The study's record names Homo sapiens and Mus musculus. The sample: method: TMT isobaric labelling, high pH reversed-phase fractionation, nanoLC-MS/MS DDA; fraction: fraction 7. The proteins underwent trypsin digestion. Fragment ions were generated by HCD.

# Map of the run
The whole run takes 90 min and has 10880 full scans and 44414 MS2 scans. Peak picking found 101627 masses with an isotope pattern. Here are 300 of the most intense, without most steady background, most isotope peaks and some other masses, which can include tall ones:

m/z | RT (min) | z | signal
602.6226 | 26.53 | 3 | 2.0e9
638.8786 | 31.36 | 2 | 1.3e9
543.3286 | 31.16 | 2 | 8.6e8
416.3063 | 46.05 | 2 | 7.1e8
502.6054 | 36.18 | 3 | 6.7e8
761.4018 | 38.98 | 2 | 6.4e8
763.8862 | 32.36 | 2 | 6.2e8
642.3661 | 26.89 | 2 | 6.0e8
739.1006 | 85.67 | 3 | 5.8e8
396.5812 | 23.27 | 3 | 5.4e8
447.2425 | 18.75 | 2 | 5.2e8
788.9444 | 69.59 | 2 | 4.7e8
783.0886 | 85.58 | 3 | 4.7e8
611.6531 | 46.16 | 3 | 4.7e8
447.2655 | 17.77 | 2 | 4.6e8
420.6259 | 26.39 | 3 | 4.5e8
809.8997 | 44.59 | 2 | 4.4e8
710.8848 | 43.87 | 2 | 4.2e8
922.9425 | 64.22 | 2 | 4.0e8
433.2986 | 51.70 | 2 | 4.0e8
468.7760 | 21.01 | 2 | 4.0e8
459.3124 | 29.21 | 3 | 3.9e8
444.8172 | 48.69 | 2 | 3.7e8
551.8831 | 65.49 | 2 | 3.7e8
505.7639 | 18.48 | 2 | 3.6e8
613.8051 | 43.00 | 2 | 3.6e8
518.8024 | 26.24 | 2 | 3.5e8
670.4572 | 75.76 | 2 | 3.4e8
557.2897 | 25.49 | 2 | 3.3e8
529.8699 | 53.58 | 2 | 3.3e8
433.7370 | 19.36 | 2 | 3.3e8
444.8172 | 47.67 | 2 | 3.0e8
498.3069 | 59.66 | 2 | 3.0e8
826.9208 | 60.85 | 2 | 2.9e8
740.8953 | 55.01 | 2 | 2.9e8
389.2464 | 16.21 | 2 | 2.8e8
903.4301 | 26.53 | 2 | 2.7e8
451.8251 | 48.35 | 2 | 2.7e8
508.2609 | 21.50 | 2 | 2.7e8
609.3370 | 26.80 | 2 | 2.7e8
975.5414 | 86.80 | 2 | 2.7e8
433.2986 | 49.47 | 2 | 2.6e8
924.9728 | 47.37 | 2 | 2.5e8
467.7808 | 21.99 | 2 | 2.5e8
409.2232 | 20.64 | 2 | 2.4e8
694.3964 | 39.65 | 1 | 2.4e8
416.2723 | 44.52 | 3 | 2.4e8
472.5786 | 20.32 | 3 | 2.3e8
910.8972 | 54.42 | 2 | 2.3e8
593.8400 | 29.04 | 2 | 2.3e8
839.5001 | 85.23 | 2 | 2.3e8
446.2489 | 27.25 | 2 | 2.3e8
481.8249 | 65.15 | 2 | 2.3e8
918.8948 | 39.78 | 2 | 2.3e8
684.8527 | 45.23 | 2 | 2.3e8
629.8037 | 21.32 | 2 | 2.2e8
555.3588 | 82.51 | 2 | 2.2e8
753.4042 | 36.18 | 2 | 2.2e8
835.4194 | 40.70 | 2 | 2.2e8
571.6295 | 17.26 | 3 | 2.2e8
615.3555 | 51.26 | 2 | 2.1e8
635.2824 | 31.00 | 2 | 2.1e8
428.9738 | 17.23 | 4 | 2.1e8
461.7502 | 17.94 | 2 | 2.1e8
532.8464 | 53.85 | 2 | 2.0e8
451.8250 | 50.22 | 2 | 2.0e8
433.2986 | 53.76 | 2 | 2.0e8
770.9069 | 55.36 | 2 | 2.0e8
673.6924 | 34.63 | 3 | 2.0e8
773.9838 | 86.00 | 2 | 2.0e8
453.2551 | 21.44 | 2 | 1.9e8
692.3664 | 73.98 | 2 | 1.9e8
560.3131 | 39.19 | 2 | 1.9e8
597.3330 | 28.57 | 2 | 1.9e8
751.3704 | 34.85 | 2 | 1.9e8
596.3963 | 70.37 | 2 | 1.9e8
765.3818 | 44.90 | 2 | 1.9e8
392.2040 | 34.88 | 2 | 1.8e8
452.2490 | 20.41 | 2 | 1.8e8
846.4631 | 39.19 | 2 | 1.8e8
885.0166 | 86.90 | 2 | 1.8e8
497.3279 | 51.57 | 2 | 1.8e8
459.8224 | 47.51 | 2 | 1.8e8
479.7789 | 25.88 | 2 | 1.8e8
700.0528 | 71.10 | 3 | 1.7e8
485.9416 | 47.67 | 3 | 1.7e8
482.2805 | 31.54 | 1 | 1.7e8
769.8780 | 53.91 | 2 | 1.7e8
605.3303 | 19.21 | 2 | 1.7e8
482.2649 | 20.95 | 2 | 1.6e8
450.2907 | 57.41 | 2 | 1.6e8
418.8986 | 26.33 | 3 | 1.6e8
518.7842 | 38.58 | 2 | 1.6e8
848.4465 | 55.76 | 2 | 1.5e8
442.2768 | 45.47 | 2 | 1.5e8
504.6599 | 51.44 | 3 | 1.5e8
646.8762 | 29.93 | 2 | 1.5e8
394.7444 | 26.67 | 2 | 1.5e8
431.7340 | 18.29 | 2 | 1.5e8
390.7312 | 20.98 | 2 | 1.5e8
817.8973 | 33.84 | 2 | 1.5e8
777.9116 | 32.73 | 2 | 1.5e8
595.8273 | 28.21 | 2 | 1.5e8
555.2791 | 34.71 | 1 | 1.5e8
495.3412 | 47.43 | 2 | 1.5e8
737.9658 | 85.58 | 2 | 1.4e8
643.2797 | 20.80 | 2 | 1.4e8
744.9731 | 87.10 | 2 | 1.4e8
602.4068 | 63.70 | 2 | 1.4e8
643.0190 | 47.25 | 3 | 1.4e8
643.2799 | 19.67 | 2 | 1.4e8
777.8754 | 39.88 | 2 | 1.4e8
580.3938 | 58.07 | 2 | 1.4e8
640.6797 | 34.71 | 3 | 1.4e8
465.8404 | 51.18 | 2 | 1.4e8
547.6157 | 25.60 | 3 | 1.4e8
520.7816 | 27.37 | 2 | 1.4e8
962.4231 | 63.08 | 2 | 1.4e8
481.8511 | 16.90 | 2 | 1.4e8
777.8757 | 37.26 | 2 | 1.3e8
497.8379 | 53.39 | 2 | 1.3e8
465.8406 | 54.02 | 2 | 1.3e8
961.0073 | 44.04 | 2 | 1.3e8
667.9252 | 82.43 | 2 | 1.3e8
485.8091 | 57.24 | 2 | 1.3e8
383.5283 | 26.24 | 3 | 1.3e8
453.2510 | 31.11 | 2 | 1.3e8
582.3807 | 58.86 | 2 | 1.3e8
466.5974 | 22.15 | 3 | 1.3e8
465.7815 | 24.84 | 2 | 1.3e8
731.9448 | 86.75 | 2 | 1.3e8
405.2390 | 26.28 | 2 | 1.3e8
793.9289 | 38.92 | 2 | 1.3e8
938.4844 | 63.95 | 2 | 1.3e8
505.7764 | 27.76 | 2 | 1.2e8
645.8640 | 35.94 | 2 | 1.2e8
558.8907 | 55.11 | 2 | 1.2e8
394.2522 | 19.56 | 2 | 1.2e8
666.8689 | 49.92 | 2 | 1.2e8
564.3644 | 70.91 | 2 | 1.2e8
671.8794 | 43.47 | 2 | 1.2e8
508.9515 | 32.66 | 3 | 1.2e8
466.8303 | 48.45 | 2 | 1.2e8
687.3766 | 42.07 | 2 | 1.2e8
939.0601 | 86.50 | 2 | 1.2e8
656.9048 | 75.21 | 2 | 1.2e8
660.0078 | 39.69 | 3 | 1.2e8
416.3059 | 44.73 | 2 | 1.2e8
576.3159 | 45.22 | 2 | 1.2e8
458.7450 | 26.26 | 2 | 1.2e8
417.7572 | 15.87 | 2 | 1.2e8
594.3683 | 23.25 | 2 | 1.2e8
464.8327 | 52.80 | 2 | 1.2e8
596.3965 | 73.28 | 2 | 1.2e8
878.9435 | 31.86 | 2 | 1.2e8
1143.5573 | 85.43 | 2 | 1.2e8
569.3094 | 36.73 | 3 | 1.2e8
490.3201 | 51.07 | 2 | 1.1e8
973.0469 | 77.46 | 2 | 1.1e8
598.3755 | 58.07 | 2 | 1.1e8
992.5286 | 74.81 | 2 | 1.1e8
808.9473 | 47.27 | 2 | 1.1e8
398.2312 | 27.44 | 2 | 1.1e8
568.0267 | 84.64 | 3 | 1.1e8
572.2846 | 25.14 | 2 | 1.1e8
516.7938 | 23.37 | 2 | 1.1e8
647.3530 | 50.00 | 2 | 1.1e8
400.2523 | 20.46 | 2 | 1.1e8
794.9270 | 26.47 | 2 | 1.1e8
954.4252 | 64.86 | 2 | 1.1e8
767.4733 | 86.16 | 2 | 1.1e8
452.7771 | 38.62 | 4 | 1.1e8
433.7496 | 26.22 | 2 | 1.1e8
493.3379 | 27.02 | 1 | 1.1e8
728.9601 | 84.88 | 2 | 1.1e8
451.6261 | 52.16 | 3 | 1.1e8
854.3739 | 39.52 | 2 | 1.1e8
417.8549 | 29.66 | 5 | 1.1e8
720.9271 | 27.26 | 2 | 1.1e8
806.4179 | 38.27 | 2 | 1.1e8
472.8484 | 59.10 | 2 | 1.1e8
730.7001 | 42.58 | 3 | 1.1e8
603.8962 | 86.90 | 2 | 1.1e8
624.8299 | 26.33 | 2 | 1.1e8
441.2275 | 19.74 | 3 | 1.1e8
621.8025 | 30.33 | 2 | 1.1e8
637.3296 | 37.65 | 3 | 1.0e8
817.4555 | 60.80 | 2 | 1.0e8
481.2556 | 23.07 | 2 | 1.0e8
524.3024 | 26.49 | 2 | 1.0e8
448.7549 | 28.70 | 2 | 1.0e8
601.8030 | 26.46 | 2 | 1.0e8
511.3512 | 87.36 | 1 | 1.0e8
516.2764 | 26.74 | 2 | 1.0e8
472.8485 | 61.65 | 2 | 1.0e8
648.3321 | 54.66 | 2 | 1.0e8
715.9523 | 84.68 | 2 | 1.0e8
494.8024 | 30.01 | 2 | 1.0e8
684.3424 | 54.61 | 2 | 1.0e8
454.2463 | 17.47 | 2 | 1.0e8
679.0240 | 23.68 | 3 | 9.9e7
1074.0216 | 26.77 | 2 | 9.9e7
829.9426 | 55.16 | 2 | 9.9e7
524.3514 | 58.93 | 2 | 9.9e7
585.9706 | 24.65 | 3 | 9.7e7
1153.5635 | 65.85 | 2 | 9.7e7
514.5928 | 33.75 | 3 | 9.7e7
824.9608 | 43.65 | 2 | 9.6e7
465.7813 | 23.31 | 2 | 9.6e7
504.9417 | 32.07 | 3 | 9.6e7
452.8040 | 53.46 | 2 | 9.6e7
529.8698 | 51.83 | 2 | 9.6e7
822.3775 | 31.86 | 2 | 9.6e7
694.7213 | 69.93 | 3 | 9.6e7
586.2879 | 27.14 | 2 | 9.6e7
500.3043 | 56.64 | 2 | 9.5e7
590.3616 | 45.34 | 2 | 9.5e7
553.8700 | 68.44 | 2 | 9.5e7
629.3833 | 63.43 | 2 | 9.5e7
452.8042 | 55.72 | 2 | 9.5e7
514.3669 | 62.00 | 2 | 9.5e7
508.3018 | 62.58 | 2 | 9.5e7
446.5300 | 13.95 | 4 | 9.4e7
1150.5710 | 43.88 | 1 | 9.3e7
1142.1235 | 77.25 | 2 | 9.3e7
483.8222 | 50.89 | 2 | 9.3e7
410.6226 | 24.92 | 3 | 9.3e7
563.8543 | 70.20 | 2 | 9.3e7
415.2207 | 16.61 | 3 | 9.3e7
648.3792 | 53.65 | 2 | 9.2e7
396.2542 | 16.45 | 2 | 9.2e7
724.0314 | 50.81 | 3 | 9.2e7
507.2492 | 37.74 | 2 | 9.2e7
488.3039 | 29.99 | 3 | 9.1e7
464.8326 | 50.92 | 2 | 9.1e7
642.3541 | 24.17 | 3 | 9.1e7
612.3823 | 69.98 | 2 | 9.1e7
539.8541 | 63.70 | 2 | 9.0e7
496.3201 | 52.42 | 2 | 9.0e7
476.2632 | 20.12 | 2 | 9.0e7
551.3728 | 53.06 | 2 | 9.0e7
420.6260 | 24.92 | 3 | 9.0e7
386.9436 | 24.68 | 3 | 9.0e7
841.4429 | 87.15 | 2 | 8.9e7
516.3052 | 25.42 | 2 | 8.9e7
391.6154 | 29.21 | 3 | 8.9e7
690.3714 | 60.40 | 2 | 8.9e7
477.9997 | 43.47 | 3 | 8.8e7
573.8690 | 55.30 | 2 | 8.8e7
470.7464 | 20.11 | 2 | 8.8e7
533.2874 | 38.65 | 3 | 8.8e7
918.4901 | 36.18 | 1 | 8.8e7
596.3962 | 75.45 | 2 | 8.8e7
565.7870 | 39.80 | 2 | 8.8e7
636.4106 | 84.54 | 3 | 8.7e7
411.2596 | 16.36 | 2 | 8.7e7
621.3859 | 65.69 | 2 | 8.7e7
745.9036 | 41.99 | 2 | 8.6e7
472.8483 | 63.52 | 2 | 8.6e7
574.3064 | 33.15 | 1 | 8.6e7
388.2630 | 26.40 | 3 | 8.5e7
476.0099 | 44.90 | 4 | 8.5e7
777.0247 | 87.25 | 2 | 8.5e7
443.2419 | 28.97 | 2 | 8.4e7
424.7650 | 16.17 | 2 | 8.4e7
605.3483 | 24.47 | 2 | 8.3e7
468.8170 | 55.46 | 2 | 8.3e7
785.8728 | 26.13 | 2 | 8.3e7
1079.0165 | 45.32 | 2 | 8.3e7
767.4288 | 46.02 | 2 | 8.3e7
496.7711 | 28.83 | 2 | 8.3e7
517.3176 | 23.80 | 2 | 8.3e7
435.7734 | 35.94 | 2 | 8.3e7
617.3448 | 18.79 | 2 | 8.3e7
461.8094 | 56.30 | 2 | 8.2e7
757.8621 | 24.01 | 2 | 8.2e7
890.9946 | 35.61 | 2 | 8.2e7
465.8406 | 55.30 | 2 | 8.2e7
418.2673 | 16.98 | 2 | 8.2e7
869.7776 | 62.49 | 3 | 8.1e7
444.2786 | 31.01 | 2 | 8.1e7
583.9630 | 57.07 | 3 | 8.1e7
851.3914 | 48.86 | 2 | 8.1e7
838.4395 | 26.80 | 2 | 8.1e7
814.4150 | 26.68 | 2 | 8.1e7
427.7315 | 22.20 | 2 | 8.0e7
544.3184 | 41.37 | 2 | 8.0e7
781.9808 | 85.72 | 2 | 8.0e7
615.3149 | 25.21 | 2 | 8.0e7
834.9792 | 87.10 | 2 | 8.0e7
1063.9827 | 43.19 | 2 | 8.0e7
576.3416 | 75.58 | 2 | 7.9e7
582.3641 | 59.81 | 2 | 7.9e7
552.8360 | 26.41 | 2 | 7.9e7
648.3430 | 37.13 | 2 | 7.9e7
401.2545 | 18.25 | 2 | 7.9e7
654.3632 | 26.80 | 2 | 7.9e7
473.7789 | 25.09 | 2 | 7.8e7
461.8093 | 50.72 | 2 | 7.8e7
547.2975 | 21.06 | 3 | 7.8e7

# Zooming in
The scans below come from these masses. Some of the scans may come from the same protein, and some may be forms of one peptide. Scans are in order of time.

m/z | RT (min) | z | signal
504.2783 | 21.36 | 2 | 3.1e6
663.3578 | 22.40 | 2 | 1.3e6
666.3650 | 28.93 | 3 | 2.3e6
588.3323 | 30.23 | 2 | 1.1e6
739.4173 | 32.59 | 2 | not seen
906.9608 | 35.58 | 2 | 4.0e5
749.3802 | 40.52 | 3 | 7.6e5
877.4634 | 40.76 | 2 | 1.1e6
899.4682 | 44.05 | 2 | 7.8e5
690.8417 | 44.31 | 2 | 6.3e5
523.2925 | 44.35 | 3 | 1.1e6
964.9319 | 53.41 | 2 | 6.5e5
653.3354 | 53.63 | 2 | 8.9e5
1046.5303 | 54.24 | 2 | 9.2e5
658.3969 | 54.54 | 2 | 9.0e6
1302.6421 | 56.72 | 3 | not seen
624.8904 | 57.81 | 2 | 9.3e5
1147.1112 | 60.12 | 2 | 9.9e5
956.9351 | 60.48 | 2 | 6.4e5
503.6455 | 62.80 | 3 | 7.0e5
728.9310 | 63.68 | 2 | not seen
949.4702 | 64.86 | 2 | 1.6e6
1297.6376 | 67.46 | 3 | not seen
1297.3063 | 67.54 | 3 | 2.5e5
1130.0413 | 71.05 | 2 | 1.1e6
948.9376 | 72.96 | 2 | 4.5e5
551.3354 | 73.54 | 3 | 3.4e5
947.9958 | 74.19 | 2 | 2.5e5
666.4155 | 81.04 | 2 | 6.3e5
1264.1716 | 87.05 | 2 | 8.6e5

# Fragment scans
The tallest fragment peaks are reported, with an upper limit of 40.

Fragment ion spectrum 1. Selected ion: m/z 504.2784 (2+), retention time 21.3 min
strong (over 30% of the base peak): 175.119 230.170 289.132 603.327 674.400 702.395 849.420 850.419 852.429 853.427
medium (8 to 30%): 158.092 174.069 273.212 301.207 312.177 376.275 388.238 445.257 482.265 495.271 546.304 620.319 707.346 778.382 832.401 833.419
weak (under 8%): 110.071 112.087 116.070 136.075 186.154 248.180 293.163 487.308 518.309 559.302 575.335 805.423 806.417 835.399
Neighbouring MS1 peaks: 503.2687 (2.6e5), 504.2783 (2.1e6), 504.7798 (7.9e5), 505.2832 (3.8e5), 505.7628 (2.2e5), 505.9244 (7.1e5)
Candidate sequences:
1) (tmt)-ASGTGVMR (very high)
From: Protein sel-1 homolog 1 (Sel1l, Q9Z2G6)
Annotated peaks: [(175.119, "y1"), (620.319, "y6"), (707.346, "y7"), (301.207, "b1"), (388.238, "b2"), (445.257, "b3"), (546.304, "b4"), (603.327, "b5"), (702.395, "b6"), (158.092, "y1-NH3"), (289.132, "y2-NH3"), (273.212, "a1"), (518.309, "a4"), (575.335, "a5"), (674.400, "a6"), (495.271, "precursor-H2O++"), (112.087, "immonium R-NH3"), (230.170, "tag ion")]

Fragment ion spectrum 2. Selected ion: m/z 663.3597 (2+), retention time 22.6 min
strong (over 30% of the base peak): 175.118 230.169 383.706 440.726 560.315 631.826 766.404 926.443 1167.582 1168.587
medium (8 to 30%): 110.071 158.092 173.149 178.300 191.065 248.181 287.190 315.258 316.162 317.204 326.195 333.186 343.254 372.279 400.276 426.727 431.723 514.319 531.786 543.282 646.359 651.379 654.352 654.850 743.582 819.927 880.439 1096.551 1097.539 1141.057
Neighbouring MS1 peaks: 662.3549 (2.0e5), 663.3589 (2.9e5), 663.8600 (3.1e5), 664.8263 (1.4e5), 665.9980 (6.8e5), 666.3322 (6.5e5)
Candidate sequences:
1) (tmt)-GIGGHDNISAR (very high)
From: Regulator of MON1-CCZ1 complex (Rmc1, Q8VC42)
Annotated peaks: [(175.118, "y1"), (333.186, "y3"), (560.315, "y5"), (926.443, "y9"), (287.190, "b1"), (400.276, "b2"), (514.319, "b4"), (651.379, "b5"), (326.195, "b5++"), (766.404, "b6"), (383.706, "b6++"), (880.439, "b7"), (440.726, "b7++"), (158.092, "y1-NH3"), (316.162, "y3-NH3"), (543.282, "y5-NH3"), (431.723, "b7-H2O++"), (531.786, "b9-H2O++"), (372.279, "a2"), (654.352, "precursor-H2O++"), (654.850, "precursor-NH3++"), (110.071, "immonium H"), (230.169, "tag ion")]

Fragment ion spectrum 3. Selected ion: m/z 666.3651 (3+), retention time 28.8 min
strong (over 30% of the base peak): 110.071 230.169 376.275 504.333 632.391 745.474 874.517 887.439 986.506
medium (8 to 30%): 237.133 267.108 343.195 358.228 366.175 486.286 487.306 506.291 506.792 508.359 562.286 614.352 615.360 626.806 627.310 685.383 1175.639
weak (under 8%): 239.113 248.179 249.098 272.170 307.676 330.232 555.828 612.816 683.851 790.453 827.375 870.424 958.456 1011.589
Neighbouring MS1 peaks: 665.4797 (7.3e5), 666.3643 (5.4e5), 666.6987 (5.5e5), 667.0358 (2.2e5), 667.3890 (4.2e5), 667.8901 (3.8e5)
Candidate sequences:
1) (tmt)-QQQASDVHELQQK(tmt) (very high)
From: GRIP and coiled-coil domain-containing protein 2 (Gcc2, Q8CHG3)
Annotated peaks: [(376.275, "y1"), (504.333, "y2"), (632.391, "y3"), (745.474, "y4"), (874.517, "y5"), (506.291, "y6++"), (555.828, "y7++"), (358.228, "b1"), (486.286, "b2"), (685.383, "b4"), (887.439, "b6"), (986.506, "b7"), (562.286, "b8++"), (626.806, "b9++"), (487.306, "y2-NH3"), (615.360, "y3-NH3"), (330.232, "a1"), (237.133, "internal-VH"), (239.113, "internal-HE-CO"), (249.098, "internal-HE-H2O"), (267.108, "internal-HE"), (366.175, "internal-VHE"), (110.071, "immonium H"), (230.169, "tag ion")]

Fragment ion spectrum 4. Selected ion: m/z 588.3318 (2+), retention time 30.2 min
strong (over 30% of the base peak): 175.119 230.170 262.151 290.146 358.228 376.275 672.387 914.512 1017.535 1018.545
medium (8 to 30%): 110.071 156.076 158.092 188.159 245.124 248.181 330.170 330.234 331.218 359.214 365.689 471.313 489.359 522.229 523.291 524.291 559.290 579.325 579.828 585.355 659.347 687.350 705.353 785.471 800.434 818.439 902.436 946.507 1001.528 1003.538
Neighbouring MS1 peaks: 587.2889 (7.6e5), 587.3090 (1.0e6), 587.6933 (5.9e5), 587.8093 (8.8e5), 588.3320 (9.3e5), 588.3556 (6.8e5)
Candidate sequences:
1) (tmt)-QINSLESR (very high)
From: Peroxidasin homolog (Pxdn, Q3UQ28)
Annotated peaks: [(175.119, "y1"), (262.151, "y2"), (705.353, "y6"), (818.439, "y7"), (358.228, "b1"), (471.313, "b2"), (585.355, "b3"), (672.387, "b4"), (785.471, "b5"), (914.512, "b6"), (158.092, "y1-NH3"), (245.124, "y2-NH3"), (330.234, "a1"), (579.325, "precursor-H2O++"), (230.170, "tag ion"), (579.828, "precursor-H2O++ iso1")]

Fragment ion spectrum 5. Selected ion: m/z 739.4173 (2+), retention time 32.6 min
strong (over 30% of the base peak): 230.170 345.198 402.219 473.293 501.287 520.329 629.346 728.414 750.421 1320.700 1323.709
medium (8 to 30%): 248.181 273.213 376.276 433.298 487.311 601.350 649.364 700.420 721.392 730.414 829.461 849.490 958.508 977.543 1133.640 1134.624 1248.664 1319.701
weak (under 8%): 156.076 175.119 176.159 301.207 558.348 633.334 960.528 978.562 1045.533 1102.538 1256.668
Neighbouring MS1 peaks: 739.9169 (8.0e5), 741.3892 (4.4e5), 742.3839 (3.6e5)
Candidate sequences:
1) (tmt)-DGVQVTESGK(tmt) (very high)
From: Peroxidasin homolog (Pxdn, Q3UQ28)
Annotated peaks: [(376.276, "y1"), (433.298, "y2"), (520.329, "y3"), (750.421, "y5"), (849.490, "y6"), (977.543, "y7"), (1133.640, "y9"), (345.198, "b1"), (402.219, "b2"), (501.287, "b3"), (629.346, "b4"), (728.414, "b5"), (829.461, "b6"), (958.508, "b7"), (1045.533, "b8"), (960.528, "y7-NH3"), (473.293, "a3"), (601.350, "a4"), (700.420, "a5"), (730.414, "precursor-H2O++"), (230.170, "tag ion")]

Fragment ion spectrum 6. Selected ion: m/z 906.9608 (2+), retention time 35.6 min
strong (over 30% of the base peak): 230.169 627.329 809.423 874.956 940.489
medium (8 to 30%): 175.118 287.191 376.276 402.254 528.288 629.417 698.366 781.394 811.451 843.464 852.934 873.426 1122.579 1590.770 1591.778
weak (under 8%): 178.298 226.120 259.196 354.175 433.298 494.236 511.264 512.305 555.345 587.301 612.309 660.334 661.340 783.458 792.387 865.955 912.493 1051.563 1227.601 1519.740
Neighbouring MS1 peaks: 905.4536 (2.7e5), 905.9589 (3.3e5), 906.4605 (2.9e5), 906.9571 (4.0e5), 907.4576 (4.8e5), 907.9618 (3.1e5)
Candidate sequences:
1) (tmt)-GPQDALEPM(ox)TPQQR (very high)
From: Zinc finger RNA binding protein 2 (Zfr2, E9Q5M4)
Annotated peaks: [(175.118, "y1"), (528.288, "y4"), (873.426, "y7"), (287.191, "b1"), (512.305, "b3"), (627.329, "b4"), (698.366, "b5"), (811.451, "b6"), (940.489, "b7"), (511.264, "y4-NH3"), (612.309, "y5-NH3"), (809.423, "y7-CH4SO"), (259.196, "a1"), (783.458, "a6"), (912.493, "a7"), (874.956, "precursor-CH4SO++"), (354.175, "internal-PQQ"), (230.169, "tag ion")]

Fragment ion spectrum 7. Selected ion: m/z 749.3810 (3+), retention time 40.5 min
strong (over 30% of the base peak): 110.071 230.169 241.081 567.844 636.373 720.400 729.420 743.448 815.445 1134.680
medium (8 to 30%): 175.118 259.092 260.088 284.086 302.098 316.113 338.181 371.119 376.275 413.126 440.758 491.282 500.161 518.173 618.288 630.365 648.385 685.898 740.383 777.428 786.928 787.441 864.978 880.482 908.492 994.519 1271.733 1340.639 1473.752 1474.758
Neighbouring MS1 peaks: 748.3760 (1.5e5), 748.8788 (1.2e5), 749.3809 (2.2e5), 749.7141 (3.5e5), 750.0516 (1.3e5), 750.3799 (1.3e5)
Candidate sequences:
1) (ac)-SEGDSVGDSVHGK(tmt)PSVVYR (very high)
From: Protein RER1 (Rer1, Q9CQU3)
Annotated peaks: [(175.118, "y1"), (338.181, "y2"), (720.400, "y6"), (1134.680, "y8"), (567.844, "y8++"), (1271.733, "y9"), (636.373, "y9++"), (685.898, "y10++"), (729.420, "y11++"), (786.928, "y12++"), (815.445, "y13++"), (864.978, "y14++"), (908.492, "y15++"), (994.519, "y17++"), (259.092, "b2"), (316.113, "b3"), (518.173, "b5"), (241.081, "b2-H2O"), (413.126, "b4-H2O"), (500.161, "b5-H2O"), (260.088, "internal-GDS"), (284.086, "internal-EGD-H2O"), (302.098, "internal-EGD"), (110.071, "immonium H"), (230.169, "tag ion")]

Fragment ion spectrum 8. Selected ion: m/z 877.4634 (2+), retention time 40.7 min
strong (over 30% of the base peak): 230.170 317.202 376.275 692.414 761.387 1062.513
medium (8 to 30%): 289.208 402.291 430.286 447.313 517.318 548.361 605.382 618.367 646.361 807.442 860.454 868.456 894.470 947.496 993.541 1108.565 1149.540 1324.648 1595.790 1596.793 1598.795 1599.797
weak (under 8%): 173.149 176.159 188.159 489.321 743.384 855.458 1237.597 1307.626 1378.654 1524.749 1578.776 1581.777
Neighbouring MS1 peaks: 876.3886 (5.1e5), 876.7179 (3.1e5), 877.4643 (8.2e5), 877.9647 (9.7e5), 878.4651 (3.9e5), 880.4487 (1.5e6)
Candidate sequences:
1) (tmt)-SLSEDVSDSGTAK(tmt) (very high)
From: Histone-lysine N-methyltransferase, H3 lysine-36 specific (Nsd1, O88491)
Annotated peaks: [(376.275, "y1"), (447.313, "y2"), (548.361, "y3"), (605.382, "y4"), (692.414, "y5"), (807.442, "y6"), (894.470, "y7"), (993.541, "y8"), (1108.565, "y9"), (1324.648, "y11"), (317.202, "b1"), (430.286, "b2"), (517.318, "b3"), (646.361, "b4"), (761.387, "b5"), (860.454, "b6"), (947.496, "b7"), (1062.513, "b8"), (1149.540, "b9"), (1307.626, "b11"), (1378.654, "b12"), (743.384, "b5-H2O"), (289.208, "a1"), (402.291, "a2"), (489.321, "a3"), (618.367, "a4"), (868.456, "precursor-H2O++"), (230.170, "tag ion")]

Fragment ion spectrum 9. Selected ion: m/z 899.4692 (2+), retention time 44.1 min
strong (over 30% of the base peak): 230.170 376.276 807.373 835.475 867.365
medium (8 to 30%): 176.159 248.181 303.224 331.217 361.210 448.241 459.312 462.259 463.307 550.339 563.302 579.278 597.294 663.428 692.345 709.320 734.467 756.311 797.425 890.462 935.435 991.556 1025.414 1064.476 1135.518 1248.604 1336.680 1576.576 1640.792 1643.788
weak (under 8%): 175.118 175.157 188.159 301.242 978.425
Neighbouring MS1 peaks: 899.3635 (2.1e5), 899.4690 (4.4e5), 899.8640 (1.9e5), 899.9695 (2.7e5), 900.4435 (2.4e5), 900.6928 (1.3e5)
Candidate sequences:
1) (tmt)-TMTEDQEALSSK(tmt) (very high)
From: GRIP and coiled-coil domain-containing protein 2 (Gcc2, Q8CHG3)
Annotated peaks: [(376.276, "y1"), (463.307, "y2"), (550.339, "y3"), (663.428, "y4"), (734.467, "y5"), (991.556, "y7"), (1336.680, "y10"), (331.217, "b1"), (462.259, "b2"), (563.302, "b3"), (692.345, "b4"), (807.373, "b5"), (935.435, "b6"), (1064.476, "b7"), (1135.518, "b8"), (1248.604, "b9"), (303.224, "a1"), (890.462, "precursor-H2O++"), (230.170, "tag ion")]

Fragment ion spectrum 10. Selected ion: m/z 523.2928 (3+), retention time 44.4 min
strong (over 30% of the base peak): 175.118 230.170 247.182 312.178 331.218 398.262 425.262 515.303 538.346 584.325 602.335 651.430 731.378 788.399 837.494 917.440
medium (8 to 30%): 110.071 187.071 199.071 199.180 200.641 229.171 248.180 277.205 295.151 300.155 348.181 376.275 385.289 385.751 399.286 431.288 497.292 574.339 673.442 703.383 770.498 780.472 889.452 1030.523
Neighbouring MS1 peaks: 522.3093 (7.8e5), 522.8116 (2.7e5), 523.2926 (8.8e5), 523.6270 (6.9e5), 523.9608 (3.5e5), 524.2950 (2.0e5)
Candidate sequences:
1) (tmt)-TPSSEGELLIHR (very high)
From: Histone-lysine N-methyltransferase, H3 lysine-36 specific (Nsd1, O88491)
Annotated peaks: [(175.118, "y1"), (312.178, "y2"), (425.262, "y3"), (538.346, "y4"), (651.430, "y5"), (780.472, "y6"), (837.494, "y7"), (331.218, "b1"), (515.303, "b3"), (602.335, "b4"), (731.378, "b5"), (788.399, "b6"), (917.440, "b7"), (1030.523, "b8"), (295.151, "y2-NH3"), (497.292, "b3-H2O"), (584.325, "b4-H2O"), (574.339, "a4"), (703.383, "a5"), (889.452, "a7"), (187.071, "internal-EG"), (300.155, "internal-GEL"), (110.071, "immonium H"), (230.170, "tag ion")]

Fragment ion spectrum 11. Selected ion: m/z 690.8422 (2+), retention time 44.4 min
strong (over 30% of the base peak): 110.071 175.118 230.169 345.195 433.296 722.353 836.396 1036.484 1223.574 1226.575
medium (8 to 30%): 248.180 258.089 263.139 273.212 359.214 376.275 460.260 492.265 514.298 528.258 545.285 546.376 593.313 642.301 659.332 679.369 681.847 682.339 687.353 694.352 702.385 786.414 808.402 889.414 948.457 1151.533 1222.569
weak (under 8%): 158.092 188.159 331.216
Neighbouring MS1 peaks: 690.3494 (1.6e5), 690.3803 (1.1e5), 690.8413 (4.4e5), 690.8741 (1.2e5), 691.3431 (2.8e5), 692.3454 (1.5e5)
Candidate sequences:
1) (tmt)-DFTENPC(cam)LR (very high)
From: GDNF family receptor alpha-2 (Gfra2, O08842)
Annotated peaks: [(175.118, "y1"), (545.285, "y4"), (659.332, "y5"), (889.414, "y7"), (1036.484, "y8"), (345.195, "b1"), (492.265, "b2"), (593.313, "b3"), (722.353, "b4"), (836.396, "b5"), (158.092, "y1-NH3"), (528.258, "y4-NH3"), (642.301, "y5-NH3"), (808.402, "a5"), (230.169, "tag ion")]

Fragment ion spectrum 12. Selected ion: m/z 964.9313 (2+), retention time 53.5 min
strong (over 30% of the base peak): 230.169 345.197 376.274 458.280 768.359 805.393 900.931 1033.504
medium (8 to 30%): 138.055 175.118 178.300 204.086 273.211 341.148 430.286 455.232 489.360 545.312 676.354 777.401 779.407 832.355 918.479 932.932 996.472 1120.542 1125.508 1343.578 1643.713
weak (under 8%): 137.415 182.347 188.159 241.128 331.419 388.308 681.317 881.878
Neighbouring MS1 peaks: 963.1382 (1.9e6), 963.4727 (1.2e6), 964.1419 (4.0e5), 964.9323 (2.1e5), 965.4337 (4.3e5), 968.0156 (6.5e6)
Candidate sequences:
1) (tmt)-DISMEIDSPENM(ox)M(ox)R (very high)
From: Coiled-coil domain-containing protein 6 (Ccdc6, D3YZP9)
Annotated peaks: [(175.118, "y1"), (345.197, "b1"), (458.280, "b2"), (545.312, "b3"), (676.354, "b4"), (805.393, "b5"), (918.479, "b6"), (1033.504, "b7"), (1120.542, "b8"), (832.355, "y7-CH4SO"), (430.286, "a2"), (777.401, "a5"), (932.932, "precursor-CH4SO++"), (341.148, "internal-PEN"), (230.169, "tag ion")]

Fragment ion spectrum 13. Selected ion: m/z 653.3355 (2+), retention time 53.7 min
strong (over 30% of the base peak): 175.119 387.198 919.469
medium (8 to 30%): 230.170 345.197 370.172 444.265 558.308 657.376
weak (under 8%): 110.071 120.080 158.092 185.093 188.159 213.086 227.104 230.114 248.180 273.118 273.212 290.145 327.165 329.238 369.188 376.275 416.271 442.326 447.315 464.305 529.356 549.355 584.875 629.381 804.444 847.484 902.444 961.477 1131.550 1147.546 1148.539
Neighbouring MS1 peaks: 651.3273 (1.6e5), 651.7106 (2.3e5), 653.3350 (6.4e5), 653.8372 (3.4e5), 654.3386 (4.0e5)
Candidate sequences:
1) (tmt)-DVNVFDPDR (very high)
From: Cytochrome P450 26B1 (Cyp26b1, Q811W2)
Annotated peaks: [(175.119, "y1"), (290.145, "y2"), (387.198, "y3"), (961.477, "y8"), (345.197, "b1"), (444.265, "b2"), (558.308, "b3"), (657.376, "b4"), (804.444, "b5"), (919.469, "b6"), (1131.550, "b8"), (158.092, "y1-NH3"), (273.118, "y2-NH3"), (369.188, "y3-H2O"), (370.172, "y3-NH3"), (902.444, "b6-NH3"), (416.271, "a2"), (629.381, "a4"), (185.093, "internal-DP-CO"), (213.086, "internal-DP"), (120.080, "immonium F"), (230.170, "tag ion")]

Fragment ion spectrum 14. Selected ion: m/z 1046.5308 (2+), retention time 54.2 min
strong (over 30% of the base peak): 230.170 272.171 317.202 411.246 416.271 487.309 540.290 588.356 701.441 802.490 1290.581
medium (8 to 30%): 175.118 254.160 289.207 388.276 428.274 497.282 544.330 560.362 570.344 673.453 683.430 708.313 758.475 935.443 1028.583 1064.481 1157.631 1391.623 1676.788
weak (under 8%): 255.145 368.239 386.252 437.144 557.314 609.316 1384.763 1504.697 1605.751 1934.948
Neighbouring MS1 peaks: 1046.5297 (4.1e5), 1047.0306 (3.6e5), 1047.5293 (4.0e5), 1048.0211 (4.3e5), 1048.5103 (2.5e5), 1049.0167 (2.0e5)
Candidate sequences:
1) (tmt)-SVATITPEELNC(triox)ERPR (high)
From: Peroxidasin homolog (Pxdn, Q3UQ28)
Annotated peaks: [(175.118, "y1"), (272.171, "y2"), (428.274, "y3"), (557.314, "y4"), (708.313, "y5"), (935.443, "y7"), (1064.481, "y8"), (1290.581, "y10"), (1391.623, "y11"), (1504.697, "y12"), (1605.751, "y13"), (1676.788, "y14"), (317.202, "b1"), (416.271, "b2"), (487.309, "b3"), (588.356, "b4"), (701.441, "b5"), (802.490, "b6"), (1028.583, "b8"), (1157.631, "b9"), (1384.763, "b11"), (254.160, "y2-H2O"), (255.145, "y2-NH3"), (411.246, "y3-NH3"), (540.290, "y4-NH3"), (570.344, "b4-H2O"), (683.430, "b5-H2O"), (289.207, "a1"), (388.276, "a2"), (560.362, "a4"), (437.144, "internal-C(triox)ER"), (230.170, "tag ion")]

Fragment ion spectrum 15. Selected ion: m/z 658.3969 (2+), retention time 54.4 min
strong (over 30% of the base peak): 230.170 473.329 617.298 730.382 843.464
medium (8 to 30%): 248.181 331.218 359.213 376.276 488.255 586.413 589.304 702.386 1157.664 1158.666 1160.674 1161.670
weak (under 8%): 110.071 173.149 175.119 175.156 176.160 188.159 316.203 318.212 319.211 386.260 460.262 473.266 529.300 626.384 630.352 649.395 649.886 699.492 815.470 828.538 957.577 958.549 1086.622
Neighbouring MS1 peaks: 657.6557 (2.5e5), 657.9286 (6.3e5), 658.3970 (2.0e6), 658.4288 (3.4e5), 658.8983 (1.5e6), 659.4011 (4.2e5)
Candidate sequences:
1) (tmt)-EEELLPK(tmt) (very high)
From: Retinol dehydrogenase 14 (Rdh14, Q9ERI6)
Annotated peaks: [(376.276, "y1"), (473.329, "y2"), (586.413, "y3"), (699.492, "y4"), (828.538, "y5"), (957.577, "y6"), (359.213, "b1"), (488.255, "b2"), (617.298, "b3"), (730.382, "b4"), (843.464, "b5"), (331.218, "a1"), (460.262, "a2"), (589.304, "a3"), (702.386, "a4"), (815.470, "a5"), (649.395, "precursor-H2O++"), (649.886, "precursor-NH3++"), (230.170, "tag ion")]

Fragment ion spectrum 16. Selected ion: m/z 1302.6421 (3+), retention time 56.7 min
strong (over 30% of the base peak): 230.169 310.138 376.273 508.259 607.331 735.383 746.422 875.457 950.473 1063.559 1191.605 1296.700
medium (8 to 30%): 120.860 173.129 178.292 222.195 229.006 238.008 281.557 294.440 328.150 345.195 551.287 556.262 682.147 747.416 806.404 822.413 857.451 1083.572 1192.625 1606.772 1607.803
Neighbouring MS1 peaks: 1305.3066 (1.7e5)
Candidate sequences:
1) (tmt)-DYVQSQLQGSEAAPETVEPSEAPVM(ox)AAEPTGDK(tmt) (high)
From: Thioredoxin domain-containing protein 5 (Txndc5, Q91W90)
Annotated peaks: [(376.273, "y1"), (746.422, "y5"), (875.457, "y6"), (345.195, "b1"), (508.259, "b2"), (607.331, "b3"), (735.383, "b4"), (822.413, "b5"), (950.473, "b6"), (1063.559, "b7"), (1191.605, "b8"), (1606.772, "b13"), (857.451, "y6-H2O"), (1296.700, "y11-CH4SO"), (310.138, "internal-PET-H2O"), (328.150, "internal-PET"), (556.262, "internal-PETVE"), (230.169, "tag ion")]

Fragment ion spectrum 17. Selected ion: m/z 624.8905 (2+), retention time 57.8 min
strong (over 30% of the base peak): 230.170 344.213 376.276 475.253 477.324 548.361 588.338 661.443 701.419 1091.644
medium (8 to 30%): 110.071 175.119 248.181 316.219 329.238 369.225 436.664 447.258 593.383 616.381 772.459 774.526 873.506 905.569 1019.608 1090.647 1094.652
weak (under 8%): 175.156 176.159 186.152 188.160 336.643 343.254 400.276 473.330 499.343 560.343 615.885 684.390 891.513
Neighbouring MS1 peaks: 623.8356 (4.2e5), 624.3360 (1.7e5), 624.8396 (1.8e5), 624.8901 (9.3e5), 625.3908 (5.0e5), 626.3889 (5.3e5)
Candidate sequences:
1) (tmt)-NMLLATK(tmt) (very high)
From: Transcription factor AP-2-alpha (Tfap2a, P34056) (or a close relative)
Annotated peaks: [(376.276, "y1"), (477.324, "y2"), (548.361, "y3"), (661.443, "y4"), (774.526, "y5"), (905.569, "y6"), (344.213, "b1"), (475.253, "b2"), (588.338, "b3"), (701.419, "b4"), (772.459, "b5"), (873.506, "b6"), (684.390, "b4-NH3"), (316.219, "a1"), (447.258, "a2"), (560.343, "a3"), (615.885, "precursor-H2O++"), (616.381, "precursor-NH3++"), (230.170, "tag ion")]

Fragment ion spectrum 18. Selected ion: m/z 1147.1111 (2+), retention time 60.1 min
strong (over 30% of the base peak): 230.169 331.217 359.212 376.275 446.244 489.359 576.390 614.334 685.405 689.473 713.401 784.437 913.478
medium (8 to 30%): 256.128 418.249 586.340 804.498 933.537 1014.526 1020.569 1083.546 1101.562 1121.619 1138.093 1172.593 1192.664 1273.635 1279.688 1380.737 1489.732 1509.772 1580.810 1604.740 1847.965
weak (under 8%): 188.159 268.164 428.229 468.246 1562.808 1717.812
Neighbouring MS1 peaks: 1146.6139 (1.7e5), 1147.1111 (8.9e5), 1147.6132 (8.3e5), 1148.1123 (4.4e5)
Candidate sequences:
1) (tmt)-ESPAVAETSATSEDLSLK(tmt) (very high)
From: Histone-lysine N-methyltransferase, H3 lysine-36 specific (Nsd1, O88491)
Annotated peaks: [(376.275, "y1"), (489.359, "y2"), (576.390, "y3"), (689.473, "y4"), (804.498, "y5"), (933.537, "y6"), (1020.569, "y7"), (1121.619, "y8"), (1192.664, "y9"), (1279.688, "y10"), (1380.737, "y11"), (1509.772, "y12"), (1580.810, "y13"), (1847.965, "y16"), (359.212, "b1"), (446.244, "b2"), (614.334, "b4"), (713.401, "b5"), (784.437, "b6"), (913.478, "b7"), (1014.526, "b8"), (1101.562, "b9"), (1172.593, "b10"), (1273.635, "b11"), (1604.740, "b14"), (1717.812, "b15"), (1562.808, "y13-H2O"), (428.229, "b2-H2O"), (1083.546, "b9-H2O"), (331.217, "a1"), (418.249, "a2"), (586.340, "a4"), (685.405, "a5"), (1138.093, "precursor-H2O++"), (256.128, "internal-SPA"), (268.164, "internal-PAV"), (468.246, "internal-PAVAE"), (230.169, "tag ion")]

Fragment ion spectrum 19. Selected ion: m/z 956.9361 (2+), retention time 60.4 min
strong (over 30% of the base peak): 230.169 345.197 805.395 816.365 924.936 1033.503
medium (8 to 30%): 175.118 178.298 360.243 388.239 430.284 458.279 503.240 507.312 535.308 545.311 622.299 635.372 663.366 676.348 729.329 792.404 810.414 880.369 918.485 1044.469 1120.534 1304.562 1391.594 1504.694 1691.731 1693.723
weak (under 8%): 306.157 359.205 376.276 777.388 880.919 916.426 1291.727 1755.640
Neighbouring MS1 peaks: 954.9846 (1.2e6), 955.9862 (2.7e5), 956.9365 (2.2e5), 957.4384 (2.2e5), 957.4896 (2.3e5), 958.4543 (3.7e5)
Relative to scan 12, the neutral mass is about 15.99 Da lighter. The peaks in common include that scan's b2, b3, b4, b5, b6, b7, b8 and y1.
Candidate sequences:
1) (tmt)-DISMEIDSPENM(ox)MR (high)
2) (tmt)-DISMEIDSPENMM(ox)R (very low)
The doubt is over which residue is modified.
From: Coiled-coil domain-containing protein 6 (Ccdc6, D3YZP9)
Annotated peaks (best match): [(175.118, "y1"), (306.157, "y2"), (880.369, "y7"), (345.197, "b1"), (458.279, "b2"), (545.311, "b3"), (676.348, "b4"), (805.395, "b5"), (918.485, "b6"), (1033.503, "b7"), (1120.534, "b8"), (503.240, "y4-CH4SO"), (729.329, "y6-CH4SO"), (816.365, "y7-CH4SO"), (1044.469, "y9-CH4SO"), (1304.562, "y11-CH4SO"), (1391.594, "y12-CH4SO"), (430.284, "a2"), (924.936, "precursor-CH4SO++"), (230.169, "tag ion")]

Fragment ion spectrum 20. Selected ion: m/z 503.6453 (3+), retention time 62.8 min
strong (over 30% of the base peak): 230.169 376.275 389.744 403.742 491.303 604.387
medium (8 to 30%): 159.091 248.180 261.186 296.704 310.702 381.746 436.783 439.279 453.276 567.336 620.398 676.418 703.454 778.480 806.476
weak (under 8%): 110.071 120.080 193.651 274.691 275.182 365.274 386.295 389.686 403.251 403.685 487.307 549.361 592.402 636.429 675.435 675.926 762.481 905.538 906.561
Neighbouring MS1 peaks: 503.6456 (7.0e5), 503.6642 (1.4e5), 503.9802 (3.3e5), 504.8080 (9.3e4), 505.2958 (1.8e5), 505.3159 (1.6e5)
Candidate sequences: unidentified

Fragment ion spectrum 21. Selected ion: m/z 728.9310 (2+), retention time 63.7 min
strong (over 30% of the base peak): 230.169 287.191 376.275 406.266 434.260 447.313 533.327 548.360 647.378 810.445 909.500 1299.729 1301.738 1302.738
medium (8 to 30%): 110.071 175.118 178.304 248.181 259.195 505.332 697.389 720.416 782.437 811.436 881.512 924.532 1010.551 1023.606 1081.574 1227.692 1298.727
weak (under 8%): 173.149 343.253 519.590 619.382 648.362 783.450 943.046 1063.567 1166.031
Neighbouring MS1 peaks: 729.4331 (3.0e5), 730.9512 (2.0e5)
Candidate sequences:
1) (tmt)-GFVNYVTAK(tmt) (very high)
From: ELAV-like protein 1 (Elavl1, P70372)
Annotated peaks: [(376.275, "y1"), (447.313, "y2"), (548.360, "y3"), (924.532, "y6"), (1023.606, "y7"), (287.191, "b1"), (434.260, "b2"), (533.327, "b3"), (647.378, "b4"), (810.445, "b5"), (909.500, "b6"), (1010.551, "b7"), (1081.574, "b8"), (1063.567, "b8-H2O"), (259.195, "a1"), (406.266, "a2"), (505.332, "a3"), (782.437, "a5"), (881.512, "a6"), (720.416, "precursor-NH3++"), (230.169, "tag ion")]

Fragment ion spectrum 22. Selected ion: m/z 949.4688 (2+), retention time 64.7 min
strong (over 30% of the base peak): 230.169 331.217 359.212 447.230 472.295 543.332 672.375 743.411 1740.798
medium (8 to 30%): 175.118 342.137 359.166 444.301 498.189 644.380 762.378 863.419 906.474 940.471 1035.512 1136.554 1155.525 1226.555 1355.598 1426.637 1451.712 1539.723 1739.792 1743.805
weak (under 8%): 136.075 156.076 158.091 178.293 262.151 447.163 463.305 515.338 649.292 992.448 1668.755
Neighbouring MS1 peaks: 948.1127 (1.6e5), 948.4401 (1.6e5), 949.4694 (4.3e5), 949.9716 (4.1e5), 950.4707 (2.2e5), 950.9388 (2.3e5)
Candidate sequences:
1) (tmt)-EIAEAYETLSDANSR (very high)
From: DnaJ homolog subfamily B member 9 (Dnajb9, Q9QYI6)
Annotated peaks: [(175.118, "y1"), (262.151, "y2"), (447.230, "y4"), (649.292, "y6"), (762.378, "y7"), (863.419, "y8"), (992.448, "y9"), (1155.525, "y10"), (1226.555, "y11"), (1355.598, "y12"), (1426.637, "y13"), (1539.723, "y14"), (359.212, "b1"), (472.295, "b2"), (543.332, "b3"), (672.375, "b4"), (743.411, "b5"), (906.474, "b6"), (1035.512, "b7"), (1136.554, "b8"), (1451.712, "b11"), (158.091, "y1-NH3"), (359.166, "y3-NH3"), (331.217, "a1"), (444.301, "a2"), (515.338, "a3"), (644.380, "a4"), (940.471, "precursor-H2O++"), (136.075, "immonium Y"), (230.169, "tag ion")]

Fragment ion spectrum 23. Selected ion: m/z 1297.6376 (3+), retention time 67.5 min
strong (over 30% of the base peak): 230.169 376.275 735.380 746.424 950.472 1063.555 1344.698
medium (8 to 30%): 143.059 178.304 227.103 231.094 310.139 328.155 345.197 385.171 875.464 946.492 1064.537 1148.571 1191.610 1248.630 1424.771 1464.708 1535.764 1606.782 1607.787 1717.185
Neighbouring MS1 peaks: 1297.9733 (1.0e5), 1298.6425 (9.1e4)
Candidate sequences:
1) (tmt)-DYVQSQLQGSEAAPETVEPSEAPVMAAEPTGDK(tmt) at M+1 (high)
From: Thioredoxin domain-containing protein 5 (Txndc5, Q91W90)
Annotated peaks: [(376.275, "y1"), (746.424, "y5"), (875.464, "y6"), (946.492, "y7"), (1148.571, "y9"), (1344.698, "y11"), (345.197, "b1"), (735.380, "b4"), (950.472, "b6"), (1063.555, "b7"), (1191.610, "b8"), (1248.630, "b9"), (1464.708, "b11"), (1535.764, "b12"), (1606.782, "b13"), (227.103, "internal-PE"), (385.171, "internal-PSEA"), (230.169, "tag ion"), (1607.787, "b13 iso1")]

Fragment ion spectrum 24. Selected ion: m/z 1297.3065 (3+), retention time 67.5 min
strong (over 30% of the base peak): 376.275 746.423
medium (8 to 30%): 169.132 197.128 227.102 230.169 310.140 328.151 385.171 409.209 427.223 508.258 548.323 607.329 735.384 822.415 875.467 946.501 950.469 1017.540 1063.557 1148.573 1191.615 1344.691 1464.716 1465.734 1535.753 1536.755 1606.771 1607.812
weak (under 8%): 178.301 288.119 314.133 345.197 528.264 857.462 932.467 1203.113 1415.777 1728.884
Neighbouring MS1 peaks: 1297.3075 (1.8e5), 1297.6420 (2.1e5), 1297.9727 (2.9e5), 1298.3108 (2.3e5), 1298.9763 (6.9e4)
Relative to scan 16, the neutral mass is about 16.01 Da lighter. Recurring here: that scan's b5, b6, b7, b8, b13, y1, y5 and y6.
Candidate sequences:
1) (tmt)-DYVQSQLQGSEAAPETVEPSEAPVMAAEPTGDK(tmt) (very high)
From: Thioredoxin domain-containing protein 5 (Txndc5, Q91W90)
Annotated peaks: [(376.275, "y1"), (548.323, "y3"), (746.423, "y5"), (875.467, "y6"), (946.501, "y7"), (1017.540, "y8"), (1148.573, "y9"), (1344.691, "y11"), (1728.884, "y15"), (345.197, "b1"), (508.258, "b2"), (607.329, "b3"), (735.384, "b4"), (822.415, "b5"), (950.469, "b6"), (1063.557, "b7"), (1191.615, "b8"), (1464.716, "b11"), (1535.753, "b12"), (1606.771, "b13"), (857.462, "y6-H2O"), (932.467, "b6-H2O"), (169.132, "internal-PV-CO"), (197.128, "internal-PV"), (227.102, "internal-PE"), (288.119, "internal-SEA"), (310.140, "internal-PET-H2O"), (314.133, "internal-EPS"), (328.151, "internal-PET"), (385.171, "internal-PSEA"), (230.169, "tag ion"), (1536.755, "b12 iso1")]

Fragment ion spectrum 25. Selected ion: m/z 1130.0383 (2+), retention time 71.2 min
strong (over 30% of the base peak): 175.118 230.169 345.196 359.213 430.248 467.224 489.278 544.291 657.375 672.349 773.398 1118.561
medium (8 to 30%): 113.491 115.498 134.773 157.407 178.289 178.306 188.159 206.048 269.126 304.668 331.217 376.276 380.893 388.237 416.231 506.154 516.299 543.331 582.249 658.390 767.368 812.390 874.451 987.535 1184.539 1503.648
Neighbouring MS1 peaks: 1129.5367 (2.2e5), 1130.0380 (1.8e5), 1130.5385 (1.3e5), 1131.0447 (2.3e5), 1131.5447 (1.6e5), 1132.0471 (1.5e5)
Candidate sequences:
1) (tmt)-DAQQTTLMNMEIADYER at M+1 (very high)
From: GRIP and coiled-coil domain-containing protein 2 (Gcc2, Q8CHG3)
Annotated peaks: [(175.118, "y1"), (467.224, "y3"), (582.249, "y4"), (345.196, "b1"), (416.231, "b2"), (544.291, "b3"), (672.349, "b4"), (773.398, "b5"), (874.451, "b6"), (987.535, "b7"), (1118.561, "b8"), (388.237, "a2"), (516.299, "a3"), (230.169, "tag ion")]

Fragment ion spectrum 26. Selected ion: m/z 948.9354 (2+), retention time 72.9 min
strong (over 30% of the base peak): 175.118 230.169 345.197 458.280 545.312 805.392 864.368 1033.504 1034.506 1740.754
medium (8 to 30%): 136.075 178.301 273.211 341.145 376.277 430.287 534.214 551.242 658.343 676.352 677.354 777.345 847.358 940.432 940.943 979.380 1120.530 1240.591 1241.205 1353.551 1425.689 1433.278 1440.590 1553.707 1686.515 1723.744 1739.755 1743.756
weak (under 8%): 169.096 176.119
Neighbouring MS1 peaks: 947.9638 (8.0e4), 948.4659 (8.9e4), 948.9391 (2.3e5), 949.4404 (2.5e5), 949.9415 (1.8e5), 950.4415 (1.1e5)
Compared with scan 19, the neutral mass is about 16.00 Da lighter. Recurring here: that scan's b1, b2, b3, b4, b5, b7, b8 and y1. Shifted by that mass: that scan's y7 to 864.368.
Candidate sequences:
1) (tmt)-DISMEIDSPENMMR (very high)
From: Coiled-coil domain-containing protein 6 (Ccdc6, D3YZP9)
Annotated peaks: [(175.118, "y1"), (551.242, "y4"), (864.368, "y7"), (345.197, "b1"), (458.280, "b2"), (545.312, "b3"), (676.352, "b4"), (805.392, "b5"), (1033.504, "b7"), (1120.530, "b8"), (534.214, "y4-NH3"), (658.343, "b4-H2O"), (430.287, "a2"), (341.145, "internal-PEN"), (230.169, "tag ion")]

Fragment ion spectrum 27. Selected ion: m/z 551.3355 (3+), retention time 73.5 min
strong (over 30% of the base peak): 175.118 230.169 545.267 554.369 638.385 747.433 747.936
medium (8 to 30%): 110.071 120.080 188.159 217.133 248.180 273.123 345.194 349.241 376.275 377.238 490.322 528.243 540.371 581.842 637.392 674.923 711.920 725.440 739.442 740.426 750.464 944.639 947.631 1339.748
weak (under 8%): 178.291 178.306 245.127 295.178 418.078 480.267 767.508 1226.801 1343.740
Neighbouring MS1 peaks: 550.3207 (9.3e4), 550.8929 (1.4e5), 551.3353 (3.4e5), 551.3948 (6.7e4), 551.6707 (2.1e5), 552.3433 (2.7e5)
Candidate sequences:
1) (tmt)-FIFLK(tmt)PGSER (very high)
From: GRIP and coiled-coil domain-containing protein 2 (Gcc2, Q8CHG3) (or a close relative)
Annotated peaks: [(175.118, "y1"), (545.267, "y5"), (581.842, "y8++"), (638.385, "y9++"), (377.238, "b1"), (490.322, "b2"), (637.392, "b3"), (554.369, "b5++"), (674.923, "b8++"), (739.442, "b9++"), (528.243, "y5-NH3"), (349.241, "a1"), (120.080, "immonium F"), (230.169, "tag ion")]

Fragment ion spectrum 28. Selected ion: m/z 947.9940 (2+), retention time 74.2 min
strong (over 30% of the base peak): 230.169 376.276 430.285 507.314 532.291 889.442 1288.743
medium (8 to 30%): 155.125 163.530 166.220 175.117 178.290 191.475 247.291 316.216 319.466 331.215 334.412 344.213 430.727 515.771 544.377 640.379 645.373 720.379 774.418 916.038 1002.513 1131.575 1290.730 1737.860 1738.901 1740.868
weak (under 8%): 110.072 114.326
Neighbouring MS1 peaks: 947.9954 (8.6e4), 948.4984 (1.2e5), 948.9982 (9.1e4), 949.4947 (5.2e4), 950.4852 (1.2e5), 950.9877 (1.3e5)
Candidate sequences:
1) (tmt)-NSTIEDLEQEMK(tmt) (very high)
From: GRIP and coiled-coil domain-containing protein 2 (Gcc2, Q8CHG3)
Annotated peaks: [(376.276, "y1"), (507.314, "y2"), (344.213, "b1"), (532.291, "b3"), (645.373, "b4"), (774.418, "b5"), (889.442, "b6"), (1002.513, "b7"), (1131.575, "b8"), (316.216, "a1"), (230.169, "tag ion")]

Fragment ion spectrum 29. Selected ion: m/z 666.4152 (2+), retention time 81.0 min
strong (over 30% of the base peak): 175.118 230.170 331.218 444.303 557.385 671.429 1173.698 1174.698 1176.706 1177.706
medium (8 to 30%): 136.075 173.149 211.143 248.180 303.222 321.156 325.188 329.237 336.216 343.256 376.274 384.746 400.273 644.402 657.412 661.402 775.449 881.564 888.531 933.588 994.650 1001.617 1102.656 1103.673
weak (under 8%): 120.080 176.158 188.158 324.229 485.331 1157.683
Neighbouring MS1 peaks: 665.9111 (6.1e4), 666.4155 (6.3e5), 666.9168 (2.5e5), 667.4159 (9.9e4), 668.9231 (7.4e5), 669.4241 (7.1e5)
Candidate sequences:
1) (tmt)-TLINPLLYR (high)
2) (tmt)-TLINPILYR (very low)
The I/L forms fit the peaks equally well.
From: Peroxidasin homolog (Pxdn, Q3UQ28) (or a close relative)
Annotated peaks (best match): [(175.118, "y1"), (661.402, "y5"), (775.449, "y6"), (888.531, "y7"), (1001.617, "y8"), (331.218, "b1"), (444.303, "b2"), (557.385, "b3"), (671.429, "b4"), (881.564, "b6"), (994.650, "b7"), (321.156, "y2-NH3"), (303.222, "a1"), (657.412, "precursor-H2O++"), (211.143, "internal-PL"), (324.229, "internal-PLL"), (325.188, "internal-INP"), (136.075, "immonium Y"), (230.170, "tag ion")]

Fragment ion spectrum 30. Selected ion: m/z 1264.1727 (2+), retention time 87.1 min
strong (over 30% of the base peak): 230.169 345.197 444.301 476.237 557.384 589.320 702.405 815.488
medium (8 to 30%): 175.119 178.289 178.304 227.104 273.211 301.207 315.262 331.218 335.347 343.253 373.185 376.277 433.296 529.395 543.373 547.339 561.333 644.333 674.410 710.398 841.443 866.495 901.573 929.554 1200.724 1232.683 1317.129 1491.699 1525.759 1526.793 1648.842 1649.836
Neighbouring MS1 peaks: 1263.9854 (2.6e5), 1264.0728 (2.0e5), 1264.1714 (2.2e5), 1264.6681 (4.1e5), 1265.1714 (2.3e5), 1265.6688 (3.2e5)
Candidate sequences:
1) (tmt)-DMIILPEM(ox)VGSMVGVYNGK(tmt) (moderate)
2) (tmt)-DMIILPEMVGSM(ox)VGVYNGK(tmt) (very low)
The doubt is over which residue is modified.
From: Small ribosomal subunit protein uS19 (Rps15, P62843)
Annotated peaks (best match): [(376.277, "y1"), (433.296, "y2"), (547.339, "y3"), (710.398, "y4"), (866.495, "y6"), (345.197, "b1"), (476.237, "b2"), (589.320, "b3"), (702.405, "b4"), (815.488, "b5"), (674.410, "a4"), (227.104, "internal-PE"), (230.169, "tag ion")]

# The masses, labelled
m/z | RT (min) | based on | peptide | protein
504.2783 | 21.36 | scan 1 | (tmt)-ASGTGVMR | Sel1l
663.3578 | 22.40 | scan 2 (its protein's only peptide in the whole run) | (tmt)-GIGGHDNISAR | Rmc1 (rests on one peptide)
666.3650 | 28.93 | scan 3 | (tmt)-QQQASDVHELQQK(tmt) | Gcc2
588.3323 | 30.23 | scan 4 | (tmt)-QINSLESR | Pxdn
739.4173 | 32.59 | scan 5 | (tmt)-DGVQVTESGK(tmt) | Pxdn
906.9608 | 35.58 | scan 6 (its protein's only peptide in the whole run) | (tmt)-GPQDALEPM(ox)TPQQR | Zfr2 (rests on one peptide)
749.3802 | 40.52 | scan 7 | (ac)-SEGDSVGDSVHGK(tmt)PSVVYR | Rer1
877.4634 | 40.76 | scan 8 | (tmt)-SLSEDVSDSGTAK(tmt) | Nsd1
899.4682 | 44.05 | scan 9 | (tmt)-TMTEDQEALSSK(tmt) | Gcc2
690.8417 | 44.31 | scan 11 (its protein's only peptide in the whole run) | (tmt)-DFTENPC(cam)LR | Gfra2 (rests on one peptide)
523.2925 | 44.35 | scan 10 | (tmt)-TPSSEGELLIHR | Nsd1
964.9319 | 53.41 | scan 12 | (tmt)-DISMEIDSPENM(ox)M(ox)R | Ccdc6
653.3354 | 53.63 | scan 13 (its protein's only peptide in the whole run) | (tmt)-DVNVFDPDR | Cyp26b1 (rests on one peptide)
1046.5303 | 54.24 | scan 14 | (tmt)-SVATITPEELNC(triox)ERPR | Pxdn
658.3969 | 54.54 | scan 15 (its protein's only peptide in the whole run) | (tmt)-EEELLPK(tmt) | Rdh14 (rests on one peptide)
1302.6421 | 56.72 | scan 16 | (tmt)-DYVQSQLQGSEAAPETVEPSEAPVM(ox)AAEPTGDK(tmt) | Txndc5
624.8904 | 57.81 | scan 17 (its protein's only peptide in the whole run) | (tmt)-NMLLATK(tmt) | Tfap2a (or a close relative) (rests on one peptide)
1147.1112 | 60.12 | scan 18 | (tmt)-ESPAVAETSATSEDLSLK(tmt) | Nsd1
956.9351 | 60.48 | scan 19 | (tmt)-DISMEIDSPENM(ox)MR (site uncertain) | Ccdc6
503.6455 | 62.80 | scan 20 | unknown | -
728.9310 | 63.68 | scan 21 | (tmt)-GFVNYVTAK(tmt) | Elavl1
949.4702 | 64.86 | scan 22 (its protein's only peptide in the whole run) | (tmt)-EIAEAYETLSDANSR | Dnajb9 (rests on one peptide)
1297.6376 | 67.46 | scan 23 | (tmt)-DYVQSQLQGSEAAPETVEPSEAPVMAAEPTGDK(tmt) at M+1 | Txndc5
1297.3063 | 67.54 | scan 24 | (tmt)-DYVQSQLQGSEAAPETVEPSEAPVMAAEPTGDK(tmt) | Txndc5
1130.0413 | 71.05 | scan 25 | (tmt)-DAQQTTLMNMEIADYER at M+1 | Gcc2
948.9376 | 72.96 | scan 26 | (tmt)-DISMEIDSPENMMR | Ccdc6
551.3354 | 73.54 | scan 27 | (tmt)-FIFLK(tmt)PGSER | Gcc2 (or a close relative)
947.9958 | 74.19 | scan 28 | (tmt)-NSTIEDLEQEMK(tmt) | Gcc2
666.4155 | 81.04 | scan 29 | (tmt)-TLINPLLYR | Pxdn (or a close relative)
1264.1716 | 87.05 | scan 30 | (tmt)-DMIILPEM(ox)VGSMVGVYNGK(tmt) (site uncertain) | Rps15

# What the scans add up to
- Scans 3, 9, 25, 27 and 28: 5 peptides of GRIP and coiled-coil domain-containing protein 2 (Gcc2, Q8CHG3). These scans cover residues 505-517, 667-678, 1143-1159, 1172-1183 and 1622-1631 of its 1680 residues. 1 of the peptides could also come from a close relative.
- Scans 4, 5, 14 and 29: 4 peptides of Peroxidasin homolog (Pxdn, Q3UQ28). These scans cover residues 229-244, 558-567, 1072-1080 and 1398-1405 of its 1475 residues. 1 of the peptides could also come from a close relative.
- Scans 8, 10 and 18: 3 peptides of Histone-lysine N-methyltransferase, H3 lysine-36 specific (Nsd1, O88491). These scans cover residues 692-709, 767-779 and 1393-1404 of its 2588 residues.